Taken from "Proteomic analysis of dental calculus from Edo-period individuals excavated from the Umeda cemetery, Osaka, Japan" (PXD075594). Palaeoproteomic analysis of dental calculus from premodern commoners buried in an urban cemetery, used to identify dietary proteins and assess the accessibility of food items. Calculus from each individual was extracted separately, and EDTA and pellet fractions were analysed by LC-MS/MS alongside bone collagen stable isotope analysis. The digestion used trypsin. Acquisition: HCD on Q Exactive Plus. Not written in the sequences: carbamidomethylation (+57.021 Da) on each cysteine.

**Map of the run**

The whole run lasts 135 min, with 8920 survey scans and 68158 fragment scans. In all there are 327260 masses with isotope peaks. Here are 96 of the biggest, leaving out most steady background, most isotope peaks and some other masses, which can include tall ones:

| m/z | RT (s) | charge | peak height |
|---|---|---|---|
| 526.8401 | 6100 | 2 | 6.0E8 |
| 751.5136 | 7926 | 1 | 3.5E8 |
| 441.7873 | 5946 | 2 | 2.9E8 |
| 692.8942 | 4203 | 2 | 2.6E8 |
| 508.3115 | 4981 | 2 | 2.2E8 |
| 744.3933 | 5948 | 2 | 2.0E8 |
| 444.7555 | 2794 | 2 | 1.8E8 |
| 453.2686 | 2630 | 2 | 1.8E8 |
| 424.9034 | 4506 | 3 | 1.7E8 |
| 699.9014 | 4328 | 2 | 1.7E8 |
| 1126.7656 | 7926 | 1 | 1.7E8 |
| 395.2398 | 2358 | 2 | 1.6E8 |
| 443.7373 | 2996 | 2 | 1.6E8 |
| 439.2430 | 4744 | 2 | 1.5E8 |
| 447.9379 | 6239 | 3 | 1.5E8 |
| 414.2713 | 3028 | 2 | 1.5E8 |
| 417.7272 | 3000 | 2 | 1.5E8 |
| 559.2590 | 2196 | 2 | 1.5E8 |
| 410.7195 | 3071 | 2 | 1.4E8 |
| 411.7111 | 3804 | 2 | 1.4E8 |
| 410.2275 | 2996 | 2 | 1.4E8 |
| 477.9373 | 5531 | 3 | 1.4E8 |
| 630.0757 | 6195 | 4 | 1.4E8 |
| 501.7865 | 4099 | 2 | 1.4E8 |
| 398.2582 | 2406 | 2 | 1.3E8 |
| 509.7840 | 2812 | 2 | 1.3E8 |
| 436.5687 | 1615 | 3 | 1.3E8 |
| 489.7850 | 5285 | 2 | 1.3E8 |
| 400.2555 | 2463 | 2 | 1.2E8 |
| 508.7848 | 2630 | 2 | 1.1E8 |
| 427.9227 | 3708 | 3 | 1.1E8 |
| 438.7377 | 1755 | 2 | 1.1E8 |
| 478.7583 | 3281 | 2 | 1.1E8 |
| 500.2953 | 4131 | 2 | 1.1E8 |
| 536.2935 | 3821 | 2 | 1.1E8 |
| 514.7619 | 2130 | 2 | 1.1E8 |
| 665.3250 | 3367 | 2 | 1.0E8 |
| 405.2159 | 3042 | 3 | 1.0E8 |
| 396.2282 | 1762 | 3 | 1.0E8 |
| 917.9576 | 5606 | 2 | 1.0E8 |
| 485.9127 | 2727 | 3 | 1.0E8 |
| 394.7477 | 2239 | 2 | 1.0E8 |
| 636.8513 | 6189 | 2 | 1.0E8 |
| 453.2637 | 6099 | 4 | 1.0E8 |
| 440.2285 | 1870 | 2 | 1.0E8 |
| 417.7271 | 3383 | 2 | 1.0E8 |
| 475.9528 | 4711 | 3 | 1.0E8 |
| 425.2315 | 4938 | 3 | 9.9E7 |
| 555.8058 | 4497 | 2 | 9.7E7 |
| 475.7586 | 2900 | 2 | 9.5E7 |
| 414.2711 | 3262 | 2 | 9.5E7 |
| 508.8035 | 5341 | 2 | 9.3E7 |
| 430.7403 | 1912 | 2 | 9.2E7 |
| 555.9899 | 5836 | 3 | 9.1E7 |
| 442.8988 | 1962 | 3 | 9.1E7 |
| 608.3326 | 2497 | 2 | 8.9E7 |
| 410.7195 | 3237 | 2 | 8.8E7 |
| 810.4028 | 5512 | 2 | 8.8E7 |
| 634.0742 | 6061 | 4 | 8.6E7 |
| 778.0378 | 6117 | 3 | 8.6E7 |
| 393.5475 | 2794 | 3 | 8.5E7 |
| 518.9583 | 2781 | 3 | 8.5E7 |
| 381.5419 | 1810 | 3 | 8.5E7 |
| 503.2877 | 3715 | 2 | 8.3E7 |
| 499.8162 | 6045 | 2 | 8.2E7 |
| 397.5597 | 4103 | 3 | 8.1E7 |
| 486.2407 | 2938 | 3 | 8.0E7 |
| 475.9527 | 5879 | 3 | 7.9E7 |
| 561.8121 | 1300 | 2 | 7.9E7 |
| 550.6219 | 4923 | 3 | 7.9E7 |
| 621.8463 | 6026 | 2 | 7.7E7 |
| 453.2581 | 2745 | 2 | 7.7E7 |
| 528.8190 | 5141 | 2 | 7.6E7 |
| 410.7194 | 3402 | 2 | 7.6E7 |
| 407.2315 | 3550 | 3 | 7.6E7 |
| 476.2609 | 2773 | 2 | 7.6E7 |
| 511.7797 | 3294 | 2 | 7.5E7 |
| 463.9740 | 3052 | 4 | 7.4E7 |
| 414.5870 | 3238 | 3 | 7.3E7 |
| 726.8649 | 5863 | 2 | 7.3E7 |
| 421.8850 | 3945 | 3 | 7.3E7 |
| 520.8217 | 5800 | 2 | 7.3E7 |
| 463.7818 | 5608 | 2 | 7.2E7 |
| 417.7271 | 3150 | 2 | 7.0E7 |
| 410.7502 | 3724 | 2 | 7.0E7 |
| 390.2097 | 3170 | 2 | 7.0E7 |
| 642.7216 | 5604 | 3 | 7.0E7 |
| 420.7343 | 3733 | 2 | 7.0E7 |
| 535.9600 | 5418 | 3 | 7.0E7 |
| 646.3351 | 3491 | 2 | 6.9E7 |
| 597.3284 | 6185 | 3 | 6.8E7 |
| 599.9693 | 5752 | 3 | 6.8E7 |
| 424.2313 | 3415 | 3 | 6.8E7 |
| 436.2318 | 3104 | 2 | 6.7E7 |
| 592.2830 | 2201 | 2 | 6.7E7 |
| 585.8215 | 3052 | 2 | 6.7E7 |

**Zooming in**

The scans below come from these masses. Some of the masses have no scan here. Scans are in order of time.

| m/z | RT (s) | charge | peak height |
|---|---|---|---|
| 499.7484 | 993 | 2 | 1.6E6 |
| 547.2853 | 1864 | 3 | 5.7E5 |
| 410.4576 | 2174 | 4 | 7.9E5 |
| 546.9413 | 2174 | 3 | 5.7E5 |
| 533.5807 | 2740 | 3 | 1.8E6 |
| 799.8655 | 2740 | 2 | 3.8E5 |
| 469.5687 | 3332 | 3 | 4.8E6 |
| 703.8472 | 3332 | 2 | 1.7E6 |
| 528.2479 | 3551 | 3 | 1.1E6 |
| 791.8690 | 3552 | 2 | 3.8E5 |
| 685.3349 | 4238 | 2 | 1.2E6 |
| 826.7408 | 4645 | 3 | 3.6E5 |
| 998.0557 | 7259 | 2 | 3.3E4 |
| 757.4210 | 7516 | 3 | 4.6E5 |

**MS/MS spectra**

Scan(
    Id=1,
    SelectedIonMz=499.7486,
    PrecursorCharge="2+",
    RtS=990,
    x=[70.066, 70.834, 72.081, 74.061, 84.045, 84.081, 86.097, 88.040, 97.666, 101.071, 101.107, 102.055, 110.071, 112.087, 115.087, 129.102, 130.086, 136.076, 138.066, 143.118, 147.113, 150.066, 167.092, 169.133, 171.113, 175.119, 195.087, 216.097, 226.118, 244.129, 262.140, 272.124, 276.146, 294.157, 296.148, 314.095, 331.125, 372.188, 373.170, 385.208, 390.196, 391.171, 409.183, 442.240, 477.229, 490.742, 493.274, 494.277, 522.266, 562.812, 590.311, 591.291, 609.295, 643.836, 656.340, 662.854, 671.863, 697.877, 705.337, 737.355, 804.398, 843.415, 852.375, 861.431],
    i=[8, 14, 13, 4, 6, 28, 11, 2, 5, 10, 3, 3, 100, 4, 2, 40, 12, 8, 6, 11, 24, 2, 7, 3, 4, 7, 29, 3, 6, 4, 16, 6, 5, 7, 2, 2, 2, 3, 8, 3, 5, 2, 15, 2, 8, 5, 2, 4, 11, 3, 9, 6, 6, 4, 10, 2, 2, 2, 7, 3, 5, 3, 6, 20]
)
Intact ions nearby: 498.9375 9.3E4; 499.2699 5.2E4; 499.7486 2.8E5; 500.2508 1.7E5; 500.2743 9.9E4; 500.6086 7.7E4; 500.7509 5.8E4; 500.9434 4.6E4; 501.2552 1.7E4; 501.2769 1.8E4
Plausible peptides: {"HGVDLSQDK": "99%"}
Peak annotations:
72.081 Imm-V
84.045 Imm-Q-NH3
84.081 Imm-K-NH3
86.097 Imm-L/I
88.040 Imm-D
101.071 Imm-Q
101.107 Imm-K
110.071 Imm-H
129.102 y1-H2O+
130.086 y1-NH3+
147.113 y1+
167.092 a2+
195.087 b2+
216.097 internal SQ
244.129 y2-H2O+
262.140 y2+
272.124 internal GVD
276.146 b3-H2O+
294.157 b3+
296.148 b6-H2O++
331.125 internal SQD
372.188 y3-H2O+
373.170 y3-NH3+
385.208 internal GVDL
390.196 y3+
391.171 b4-H2O+
409.183 b4+
477.229 y4+
490.742 precursor-H2O++
522.266 b5+
590.311 y5+
591.291 b6-H2O+
609.295 b6+
705.337 y6+
737.355 b7+
804.398 y7+
843.415 y8-H2O+
852.375 b8+
861.431 y8+

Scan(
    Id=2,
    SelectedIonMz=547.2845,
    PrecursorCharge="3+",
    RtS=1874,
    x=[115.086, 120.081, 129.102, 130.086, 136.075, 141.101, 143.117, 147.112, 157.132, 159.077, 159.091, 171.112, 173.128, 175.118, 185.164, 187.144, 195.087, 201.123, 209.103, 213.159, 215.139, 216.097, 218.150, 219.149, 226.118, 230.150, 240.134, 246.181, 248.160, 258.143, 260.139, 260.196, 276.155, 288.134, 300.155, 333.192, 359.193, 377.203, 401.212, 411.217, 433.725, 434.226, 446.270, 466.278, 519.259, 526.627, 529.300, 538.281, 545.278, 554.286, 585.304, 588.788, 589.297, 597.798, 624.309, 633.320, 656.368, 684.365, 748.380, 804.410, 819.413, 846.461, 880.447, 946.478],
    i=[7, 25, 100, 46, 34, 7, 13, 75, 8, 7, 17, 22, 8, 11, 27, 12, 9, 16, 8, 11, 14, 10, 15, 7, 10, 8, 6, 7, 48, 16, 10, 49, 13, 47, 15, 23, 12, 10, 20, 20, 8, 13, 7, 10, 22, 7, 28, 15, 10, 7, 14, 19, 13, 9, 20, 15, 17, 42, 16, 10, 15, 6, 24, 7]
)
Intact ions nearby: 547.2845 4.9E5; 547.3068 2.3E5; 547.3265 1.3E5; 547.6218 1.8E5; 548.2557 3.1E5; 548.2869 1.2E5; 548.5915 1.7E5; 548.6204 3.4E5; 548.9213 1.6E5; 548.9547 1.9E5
Plausible peptides: {"RIDEAVHAGSASAVEK": "99%"}
Peak annotations:
129.102 y1-H2O+
130.086 y1-NH3+
147.112 y1+
216.097 internal AGS
258.143 y2-H2O+
276.155 y2+
300.155 internal EAV
401.212 y9-H2O++
411.217 b7++
545.278 b11-H2O++
554.286 b11++
585.304 b5+
588.788 b12-H2O++
597.798 b12++
624.309 b13-H2O++
633.320 b13++
656.368 a6+
684.365 b6+
748.380 y8+
804.410 b7-NH3+
819.413 y9+

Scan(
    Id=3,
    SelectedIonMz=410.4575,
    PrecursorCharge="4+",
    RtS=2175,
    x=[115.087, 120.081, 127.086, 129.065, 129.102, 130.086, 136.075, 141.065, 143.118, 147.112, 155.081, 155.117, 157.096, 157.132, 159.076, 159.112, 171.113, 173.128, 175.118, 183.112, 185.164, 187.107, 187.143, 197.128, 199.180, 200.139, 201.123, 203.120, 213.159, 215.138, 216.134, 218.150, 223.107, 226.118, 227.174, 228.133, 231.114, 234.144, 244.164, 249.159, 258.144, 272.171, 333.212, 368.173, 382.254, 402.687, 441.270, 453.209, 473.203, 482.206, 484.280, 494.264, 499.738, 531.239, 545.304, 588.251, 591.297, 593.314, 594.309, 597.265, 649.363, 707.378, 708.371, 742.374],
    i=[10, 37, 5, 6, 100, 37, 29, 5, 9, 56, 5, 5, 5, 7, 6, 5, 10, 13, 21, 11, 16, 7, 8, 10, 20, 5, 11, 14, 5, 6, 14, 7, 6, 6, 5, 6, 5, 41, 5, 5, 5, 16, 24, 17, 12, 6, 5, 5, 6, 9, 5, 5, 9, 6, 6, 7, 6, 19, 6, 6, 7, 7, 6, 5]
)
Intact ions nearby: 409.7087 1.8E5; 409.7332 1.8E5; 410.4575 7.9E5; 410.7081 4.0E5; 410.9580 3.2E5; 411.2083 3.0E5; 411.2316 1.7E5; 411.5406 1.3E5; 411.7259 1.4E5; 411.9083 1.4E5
Plausible peptides: {"MVHMAPHTSSNIVSK": "99%"}
Peak annotations:
129.102 y1-H2O+
130.086 y1-NH3+
147.112 y1+
203.120 a2+
215.138 y4-NH3++
216.134 y2-H2O+
231.114 b2+
234.144 y2+
333.212 y3+
368.173 b3+
402.687 b7++
453.209 b8++
531.239 b10-H2O++
588.251 b11-H2O++
597.265 b11++

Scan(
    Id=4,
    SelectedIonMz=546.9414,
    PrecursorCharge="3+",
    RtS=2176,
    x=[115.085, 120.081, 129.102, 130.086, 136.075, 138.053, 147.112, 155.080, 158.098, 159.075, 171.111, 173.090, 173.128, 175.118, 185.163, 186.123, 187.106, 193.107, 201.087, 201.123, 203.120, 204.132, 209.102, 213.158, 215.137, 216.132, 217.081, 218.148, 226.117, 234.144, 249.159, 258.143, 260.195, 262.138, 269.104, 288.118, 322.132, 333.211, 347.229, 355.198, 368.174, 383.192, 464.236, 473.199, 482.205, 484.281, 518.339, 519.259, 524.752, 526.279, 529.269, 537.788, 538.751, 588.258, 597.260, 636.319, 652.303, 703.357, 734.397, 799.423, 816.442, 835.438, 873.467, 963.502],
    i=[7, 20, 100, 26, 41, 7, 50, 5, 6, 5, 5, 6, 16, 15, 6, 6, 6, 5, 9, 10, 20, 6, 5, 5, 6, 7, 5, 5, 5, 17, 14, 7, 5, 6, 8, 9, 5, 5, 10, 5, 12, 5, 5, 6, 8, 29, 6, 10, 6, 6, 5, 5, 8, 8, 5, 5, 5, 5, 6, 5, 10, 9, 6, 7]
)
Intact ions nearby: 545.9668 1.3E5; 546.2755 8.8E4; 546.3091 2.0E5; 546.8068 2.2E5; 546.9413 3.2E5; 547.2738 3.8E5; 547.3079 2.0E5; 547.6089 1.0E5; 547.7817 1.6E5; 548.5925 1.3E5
The same neutral mass as scan 3, at another charge and at about the same time. The peaks in common include scan 3's b3+, b11++, y1+, y2+ and y3+.
Plausible peptides: {"MVHMAPHTSSNIVSK": "99%"}
Peak annotations:
129.102 y1-H2O+
130.086 y1-NH3+
147.112 y1+
203.120 a2+
215.137 y4-NH3++
216.132 y2-H2O+
234.144 y2+
333.211 y3+
368.174 b3+
526.279 y10-H2O++
588.258 b11-H2O++
597.260 b11++
636.319 y12++
734.397 y7+
835.438 y8+

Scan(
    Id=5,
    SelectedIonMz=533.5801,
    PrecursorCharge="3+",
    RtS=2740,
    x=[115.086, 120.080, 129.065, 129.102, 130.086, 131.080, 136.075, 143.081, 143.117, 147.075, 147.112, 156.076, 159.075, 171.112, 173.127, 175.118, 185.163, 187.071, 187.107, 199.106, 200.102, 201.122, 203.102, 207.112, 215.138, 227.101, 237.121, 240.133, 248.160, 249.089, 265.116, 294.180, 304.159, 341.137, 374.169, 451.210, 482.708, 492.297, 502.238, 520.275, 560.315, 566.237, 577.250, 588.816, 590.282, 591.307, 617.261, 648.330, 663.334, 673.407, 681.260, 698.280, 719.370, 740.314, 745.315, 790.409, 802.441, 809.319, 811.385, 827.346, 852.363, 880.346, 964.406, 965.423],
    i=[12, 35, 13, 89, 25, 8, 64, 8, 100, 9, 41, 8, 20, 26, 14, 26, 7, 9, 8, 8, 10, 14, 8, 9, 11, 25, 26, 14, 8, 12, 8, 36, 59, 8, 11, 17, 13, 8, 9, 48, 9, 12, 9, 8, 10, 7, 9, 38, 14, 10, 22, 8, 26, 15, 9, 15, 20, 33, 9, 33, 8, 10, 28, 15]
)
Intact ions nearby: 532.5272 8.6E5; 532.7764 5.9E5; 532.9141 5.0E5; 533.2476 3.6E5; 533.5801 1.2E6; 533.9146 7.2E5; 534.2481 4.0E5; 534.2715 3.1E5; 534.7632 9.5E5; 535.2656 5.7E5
Plausible peptides: {"RFM[Oxidation]DDQAAGAPEFK": "99%"}
Peak annotations:
120.080 Imm-F
129.102 y1-H2O+
130.086 y1-NH3+
147.112 y1+
200.102 internal AAG
294.180 y2+
341.137 b5++
374.169 internal PEF
451.210 b3+
502.238 b4-CH4SO+
520.275 y4+
566.237 b4+
591.307 y5+
617.261 b5-CH4SO+
648.330 y6+
681.260 b5+
719.370 y7+
790.409 y8+
809.319 b6+
852.363 a7+
880.346 b7+

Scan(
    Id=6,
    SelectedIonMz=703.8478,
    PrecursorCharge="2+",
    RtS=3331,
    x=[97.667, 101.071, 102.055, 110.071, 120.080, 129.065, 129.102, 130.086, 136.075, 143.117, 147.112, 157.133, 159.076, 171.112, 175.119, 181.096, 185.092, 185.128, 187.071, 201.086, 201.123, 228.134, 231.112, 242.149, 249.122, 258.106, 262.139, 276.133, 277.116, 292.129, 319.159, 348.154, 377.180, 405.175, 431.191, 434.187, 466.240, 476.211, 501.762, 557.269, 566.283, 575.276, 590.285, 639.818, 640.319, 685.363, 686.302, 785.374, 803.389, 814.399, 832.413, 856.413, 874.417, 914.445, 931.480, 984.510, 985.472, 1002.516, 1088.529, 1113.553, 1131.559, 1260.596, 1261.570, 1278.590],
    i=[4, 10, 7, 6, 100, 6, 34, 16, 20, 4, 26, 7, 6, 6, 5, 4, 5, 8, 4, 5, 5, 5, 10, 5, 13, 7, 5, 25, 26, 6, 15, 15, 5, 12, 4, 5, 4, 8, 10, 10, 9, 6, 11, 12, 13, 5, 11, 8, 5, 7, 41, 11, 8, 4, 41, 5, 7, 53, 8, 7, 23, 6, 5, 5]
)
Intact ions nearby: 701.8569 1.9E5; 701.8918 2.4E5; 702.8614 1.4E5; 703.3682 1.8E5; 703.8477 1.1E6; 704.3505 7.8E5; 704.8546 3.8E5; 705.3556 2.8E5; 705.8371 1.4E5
Plausible peptides: {"GAFEAVELRDGDK": "99%"}
Peak annotations:
101.071 a2+
102.055 Imm-E
120.080 Imm-F
129.065 b2+
129.102 y1-H2O+
130.086 y1-NH3+
143.117 internal AV-CO
147.112 y1+
171.112 internal AV
201.086 internal EA
249.122 internal FE-CO
262.139 y2+
276.133 b3+
277.116 internal FE
319.159 y3+
348.154 internal AFE
377.180 a4+
405.175 b4+
434.187 y4+
466.240 y8++
476.211 b5+
501.762 y9++
557.269 b6-H2O+
566.283 y10++
575.276 b6+
590.285 y5+
639.818 y11++
640.319 y11++ iso1
685.363 y6-H2O+
814.399 y7-H2O+
832.413 y7+
914.445 y8-NH3+
931.480 y8+
984.510 y9-H2O+
1002.516 y9+
1088.529 b10+
1113.553 y10-H2O+
1131.559 y10+

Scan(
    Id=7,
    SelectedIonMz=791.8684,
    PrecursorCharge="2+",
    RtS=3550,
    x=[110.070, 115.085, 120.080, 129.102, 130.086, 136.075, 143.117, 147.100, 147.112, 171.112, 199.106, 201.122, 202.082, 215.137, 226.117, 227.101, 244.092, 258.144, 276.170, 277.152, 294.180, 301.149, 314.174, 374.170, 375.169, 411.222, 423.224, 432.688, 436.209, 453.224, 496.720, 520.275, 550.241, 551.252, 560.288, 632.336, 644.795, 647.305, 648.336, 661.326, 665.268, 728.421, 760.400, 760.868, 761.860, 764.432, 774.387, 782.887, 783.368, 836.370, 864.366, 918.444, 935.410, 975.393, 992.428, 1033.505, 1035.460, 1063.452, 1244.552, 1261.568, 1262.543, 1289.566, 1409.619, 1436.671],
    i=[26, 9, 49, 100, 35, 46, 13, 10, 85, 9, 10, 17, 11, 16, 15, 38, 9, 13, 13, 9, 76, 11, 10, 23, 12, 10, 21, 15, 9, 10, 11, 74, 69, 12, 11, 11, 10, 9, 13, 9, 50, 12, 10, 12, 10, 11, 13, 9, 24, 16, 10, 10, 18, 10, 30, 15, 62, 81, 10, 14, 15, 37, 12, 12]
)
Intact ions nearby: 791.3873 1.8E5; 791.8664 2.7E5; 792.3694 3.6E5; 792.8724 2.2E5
Against scan 5, this peptide measures about 16.00 Da lighter. The peaks in common include that scan's y1+, y2+, y4+ and y6+. Moved by the same mass: scan 5's b4+ to 550.241, b5+ to 665.268, b7+ to 864.366.
Plausible peptides: {"RFMDDQAAGAPEFK": "99%"}
Peak annotations:
120.080 Imm-F
129.102 y1-H2O+
130.086 y1-NH3+
147.112 y1+
199.106 internal PE-CO
226.117 internal GAP
227.101 internal PE
244.092 internal DQ
276.170 y2-H2O+
277.152 y2-NH3+
294.180 y2+
374.170 internal PEF
423.224 y3+
432.688 b7++
496.720 b9++
520.275 y4+
550.241 b4+
648.336 y6+
665.268 b5+
783.368 precursor-NH3++
836.370 a7+
864.366 b7+
935.410 b8+
975.393 b9-NH3+
992.428 b9+
1033.505 y10+
1063.452 b10+
1261.568 y12-H2O+
1262.543 y12-NH3+
1289.566 b12+
1409.619 y13-NH3+

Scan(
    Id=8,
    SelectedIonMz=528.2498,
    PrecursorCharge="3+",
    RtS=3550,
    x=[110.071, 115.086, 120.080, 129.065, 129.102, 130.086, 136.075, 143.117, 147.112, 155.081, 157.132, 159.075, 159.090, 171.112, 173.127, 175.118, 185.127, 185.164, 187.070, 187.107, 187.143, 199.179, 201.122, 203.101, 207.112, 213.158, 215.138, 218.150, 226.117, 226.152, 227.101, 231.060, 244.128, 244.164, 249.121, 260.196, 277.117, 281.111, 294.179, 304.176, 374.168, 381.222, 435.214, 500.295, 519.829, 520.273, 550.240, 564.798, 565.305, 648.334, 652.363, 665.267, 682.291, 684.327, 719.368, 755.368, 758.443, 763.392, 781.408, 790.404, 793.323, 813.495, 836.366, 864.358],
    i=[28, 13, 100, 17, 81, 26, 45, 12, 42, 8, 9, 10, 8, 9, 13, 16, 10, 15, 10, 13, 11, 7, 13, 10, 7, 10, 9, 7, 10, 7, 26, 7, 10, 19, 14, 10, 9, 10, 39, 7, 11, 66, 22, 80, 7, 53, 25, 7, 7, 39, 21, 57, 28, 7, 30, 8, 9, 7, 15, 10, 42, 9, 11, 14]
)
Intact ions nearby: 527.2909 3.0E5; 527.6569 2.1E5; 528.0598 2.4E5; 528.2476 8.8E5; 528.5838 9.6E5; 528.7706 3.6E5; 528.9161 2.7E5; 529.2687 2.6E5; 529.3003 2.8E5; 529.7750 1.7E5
The same neutral mass as scan 7, at another charge and at about the same time. Recurring here: scan 7's b4+, b5+, b7+, y1+, y2+, y4+ and y6+.
Plausible peptides: {"RFMDDQAAGAPEFK": "99%"}
Peak annotations:
120.080 Imm-F
129.102 y1-H2O+
130.086 y1-NH3+
147.112 y1+
226.117 internal GAP
294.179 y2+
304.176 b2+
374.168 internal PEF
435.214 b3+
520.273 y4+
550.240 b4+
648.334 y6+
665.267 b5+
719.368 y7+
790.404 y8+
793.323 b6+
836.366 a7+
864.358 b7+

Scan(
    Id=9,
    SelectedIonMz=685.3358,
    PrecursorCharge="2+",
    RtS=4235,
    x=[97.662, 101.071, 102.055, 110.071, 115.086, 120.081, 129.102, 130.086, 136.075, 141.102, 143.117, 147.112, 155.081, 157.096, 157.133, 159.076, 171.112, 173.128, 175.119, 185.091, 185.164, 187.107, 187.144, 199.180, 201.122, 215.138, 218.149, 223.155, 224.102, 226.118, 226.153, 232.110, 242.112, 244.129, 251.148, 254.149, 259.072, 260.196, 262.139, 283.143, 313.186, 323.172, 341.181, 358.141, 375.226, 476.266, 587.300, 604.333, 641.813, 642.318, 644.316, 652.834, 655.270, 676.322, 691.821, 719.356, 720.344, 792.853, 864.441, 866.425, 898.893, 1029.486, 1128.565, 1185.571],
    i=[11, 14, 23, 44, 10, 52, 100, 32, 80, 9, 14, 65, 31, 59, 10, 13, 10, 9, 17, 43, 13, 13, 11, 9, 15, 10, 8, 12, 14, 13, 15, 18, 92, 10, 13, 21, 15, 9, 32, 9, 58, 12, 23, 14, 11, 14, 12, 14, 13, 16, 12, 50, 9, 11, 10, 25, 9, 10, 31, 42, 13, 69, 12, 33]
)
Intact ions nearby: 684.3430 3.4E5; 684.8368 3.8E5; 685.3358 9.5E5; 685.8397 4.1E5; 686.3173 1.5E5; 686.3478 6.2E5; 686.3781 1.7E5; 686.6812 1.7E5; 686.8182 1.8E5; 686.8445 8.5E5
Plausible peptides: {"SPGVYFDQTIDK": "99%"}
Peak annotations:
101.071 Imm-Q
120.081 Imm-F
129.102 y1-H2O+
130.086 y1-NH3+
136.075 Imm-Y
147.112 y1+
155.081 internal PG
157.096 a2+
185.091 b2+
187.144 internal TI-CO
215.138 internal TI
224.102 b3-H2O+
242.112 b3+
244.129 y2-H2O+
254.149 internal PGV
262.139 y2+
313.186 a4+
323.172 b4-H2O+
341.181 b4+
375.226 y3+
476.266 y4+
587.300 y5-NH3+
604.333 y5+
641.813 y11++
642.318 y11++ iso1
676.322 precursor-H2O++
719.356 y6+
866.425 y7+
1029.486 y8+
1128.565 y9+
1185.571 y10+

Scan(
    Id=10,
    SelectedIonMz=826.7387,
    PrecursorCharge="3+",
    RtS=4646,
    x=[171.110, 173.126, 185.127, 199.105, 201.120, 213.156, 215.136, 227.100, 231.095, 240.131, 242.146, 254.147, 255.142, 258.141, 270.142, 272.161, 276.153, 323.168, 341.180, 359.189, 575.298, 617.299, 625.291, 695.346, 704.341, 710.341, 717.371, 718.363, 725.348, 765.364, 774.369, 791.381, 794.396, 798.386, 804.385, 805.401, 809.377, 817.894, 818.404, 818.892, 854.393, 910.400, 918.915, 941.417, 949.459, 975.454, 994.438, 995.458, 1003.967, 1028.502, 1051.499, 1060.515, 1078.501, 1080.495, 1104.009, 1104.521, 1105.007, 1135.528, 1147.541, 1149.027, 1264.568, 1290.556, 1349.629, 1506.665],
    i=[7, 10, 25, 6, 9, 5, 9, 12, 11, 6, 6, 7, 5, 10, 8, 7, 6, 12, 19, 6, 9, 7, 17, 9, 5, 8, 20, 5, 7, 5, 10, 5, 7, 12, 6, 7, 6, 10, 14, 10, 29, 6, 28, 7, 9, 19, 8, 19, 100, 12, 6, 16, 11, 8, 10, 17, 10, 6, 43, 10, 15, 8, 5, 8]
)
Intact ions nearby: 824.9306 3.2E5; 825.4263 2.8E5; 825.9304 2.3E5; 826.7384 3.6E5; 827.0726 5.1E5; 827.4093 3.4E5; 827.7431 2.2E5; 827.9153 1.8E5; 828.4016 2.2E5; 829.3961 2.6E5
Plausible peptides: {"AISSIGLECQSVTSRGDLATCPR": "99%"}
Peak annotations:
171.110 internal IG
173.126 internal IS-CO
185.127 b2+
201.120 internal IS
240.131 internal SIG-H2O
254.147 b3-H2O+
255.142 y2-NH3+
258.141 internal SIG
272.161 b3+
341.180 b4-H2O+
359.189 b4+
617.299 y11++
710.341 y13++
717.371 y6+
765.364 y14-H2O++
774.369 y14++
854.393 y15++
910.400 y16-NH3++
918.915 y16++
975.454 y17++
995.458 y18-NH3++
1003.967 y18++
1028.502 y9-NH3+
1051.499 y19-H2O++
1060.515 y19++
1104.009 b21++
1147.541 y21++

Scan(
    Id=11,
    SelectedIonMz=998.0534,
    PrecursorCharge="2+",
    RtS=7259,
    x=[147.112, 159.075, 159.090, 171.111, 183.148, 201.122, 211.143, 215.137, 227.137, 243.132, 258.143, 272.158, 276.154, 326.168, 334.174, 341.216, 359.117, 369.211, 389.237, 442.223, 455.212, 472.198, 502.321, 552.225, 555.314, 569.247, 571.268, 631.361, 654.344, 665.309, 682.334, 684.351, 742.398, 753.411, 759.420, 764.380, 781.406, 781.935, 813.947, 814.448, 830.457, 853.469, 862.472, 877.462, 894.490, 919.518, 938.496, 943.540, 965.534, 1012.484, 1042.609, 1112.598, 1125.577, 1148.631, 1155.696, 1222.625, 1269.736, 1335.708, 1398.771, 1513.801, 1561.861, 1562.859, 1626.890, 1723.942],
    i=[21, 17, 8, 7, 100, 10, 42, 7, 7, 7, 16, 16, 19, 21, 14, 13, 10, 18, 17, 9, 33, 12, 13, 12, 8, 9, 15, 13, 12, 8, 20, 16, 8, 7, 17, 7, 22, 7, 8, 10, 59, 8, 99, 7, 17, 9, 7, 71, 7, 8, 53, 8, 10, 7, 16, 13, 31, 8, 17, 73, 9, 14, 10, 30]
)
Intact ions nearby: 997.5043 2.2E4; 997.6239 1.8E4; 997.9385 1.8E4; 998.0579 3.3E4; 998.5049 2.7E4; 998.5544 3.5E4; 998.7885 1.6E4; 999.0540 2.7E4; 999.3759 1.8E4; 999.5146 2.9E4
Plausible peptides: {"SAIPIDENLVIAQELLEK": "99%"}
Peak annotations:
147.112 y1+
159.075 b2+
183.148 internal IP-CO
211.143 internal IP
215.137 internal EL-CO
243.132 internal EL
258.143 y2-H2O+
272.158 b3+
276.154 y2+
326.168 internal PID
341.216 a4+
359.117 internal DEN
369.211 b4+
389.237 y3+
442.223 internal IAQE
455.212 internal PIDE
472.198 internal IDEN
502.321 y4+
631.361 y5+
682.334 internal PIDENL
742.398 y6-NH3+
759.420 y6+
813.947 y14++
814.448 y14++ iso1
830.457 y7+
853.469 y15-H2O++
862.472 y15++
943.540 y8+
1042.609 y9+
1155.696 y10+
1269.736 y11+
1398.771 y12+
1513.801 y13+
1626.890 y14+
1723.942 y15+

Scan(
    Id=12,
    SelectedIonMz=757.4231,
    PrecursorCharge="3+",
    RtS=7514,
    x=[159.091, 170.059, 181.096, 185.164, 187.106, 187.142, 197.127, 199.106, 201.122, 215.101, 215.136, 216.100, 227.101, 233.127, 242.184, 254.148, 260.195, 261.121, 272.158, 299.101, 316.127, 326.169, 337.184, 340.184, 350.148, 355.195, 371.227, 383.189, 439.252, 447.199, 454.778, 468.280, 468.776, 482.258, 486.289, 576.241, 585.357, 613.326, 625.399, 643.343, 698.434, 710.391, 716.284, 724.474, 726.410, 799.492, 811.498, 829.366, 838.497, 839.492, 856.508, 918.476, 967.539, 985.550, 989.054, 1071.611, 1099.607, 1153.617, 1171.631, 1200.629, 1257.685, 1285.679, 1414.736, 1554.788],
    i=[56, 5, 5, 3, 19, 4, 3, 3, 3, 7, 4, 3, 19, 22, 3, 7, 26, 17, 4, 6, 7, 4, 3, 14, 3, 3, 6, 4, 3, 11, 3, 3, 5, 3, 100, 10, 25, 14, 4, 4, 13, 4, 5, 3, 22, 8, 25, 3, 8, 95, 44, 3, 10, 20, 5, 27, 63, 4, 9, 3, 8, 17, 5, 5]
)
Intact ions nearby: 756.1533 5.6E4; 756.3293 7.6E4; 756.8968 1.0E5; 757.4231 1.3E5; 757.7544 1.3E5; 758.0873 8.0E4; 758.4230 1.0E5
Plausible peptides: {"DVLERLLPYWEGTIVPEIK": "90%"}
Peak annotations:
159.091 Imm-W
187.106 a2+
187.142 internal TI-CO
197.127 internal VP
199.106 internal PE-CO
215.101 b2+
215.136 internal TI
227.101 internal PE
233.127 internal PY-CO
242.184 y2-H2O+
254.148 internal GTI-H2O
260.195 y2+
261.121 internal PY
272.158 internal GTI
316.127 internal WE
326.169 internal VPE
340.184 internal PEI
350.148 internal YW
355.195 b6-NH3++
371.227 y3-H2O+
439.252 internal IVPE
447.199 internal PYW
468.280 y4-H2O+
468.776 b8++
486.289 y4+
576.241 internal PYWE
585.357 y5+
613.326 b5+
643.343 b10++
698.434 y6+
726.410 b6+
799.492 y7+
811.498 a7+
838.497 y8-H2O+
839.492 b7+
856.508 y8+
967.539 y9-H2O+
985.550 y9+
1071.611 a9+
1099.607 b9+
1153.617 y10-H2O+
1171.631 y10+
1257.685 a10+
1285.679 b10+
1414.736 b11+
1554.788 b13-H2O+

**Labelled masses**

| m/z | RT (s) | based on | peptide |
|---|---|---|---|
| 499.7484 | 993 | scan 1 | HGVDLSQDK |
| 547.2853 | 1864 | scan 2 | RIDEAVHAGSASAVEK |
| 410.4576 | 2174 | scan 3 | MVHMAPHTSSNIVSK |
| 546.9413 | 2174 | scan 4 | MVHMAPHTSSNIVSK |
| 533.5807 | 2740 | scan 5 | RFM[Oxidation]DDQAAGAPEFK |
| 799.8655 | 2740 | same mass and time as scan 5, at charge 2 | RFM[Oxidation]DDQAAGAPEFK |
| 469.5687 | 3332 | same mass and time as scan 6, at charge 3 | GAFEAVELRDGDK |
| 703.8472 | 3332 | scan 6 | GAFEAVELRDGDK |
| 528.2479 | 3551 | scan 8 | RFMDDQAAGAPEFK |
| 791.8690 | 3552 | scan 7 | RFMDDQAAGAPEFK |
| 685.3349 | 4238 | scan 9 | SPGVYFDQTIDK |
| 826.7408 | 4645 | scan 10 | AISSIGLECQSVTSRGDLATCPR |
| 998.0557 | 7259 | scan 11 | SAIPIDENLVIAQELLEK |
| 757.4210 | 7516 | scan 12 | DVLERLLPYWEGTIVPEIK |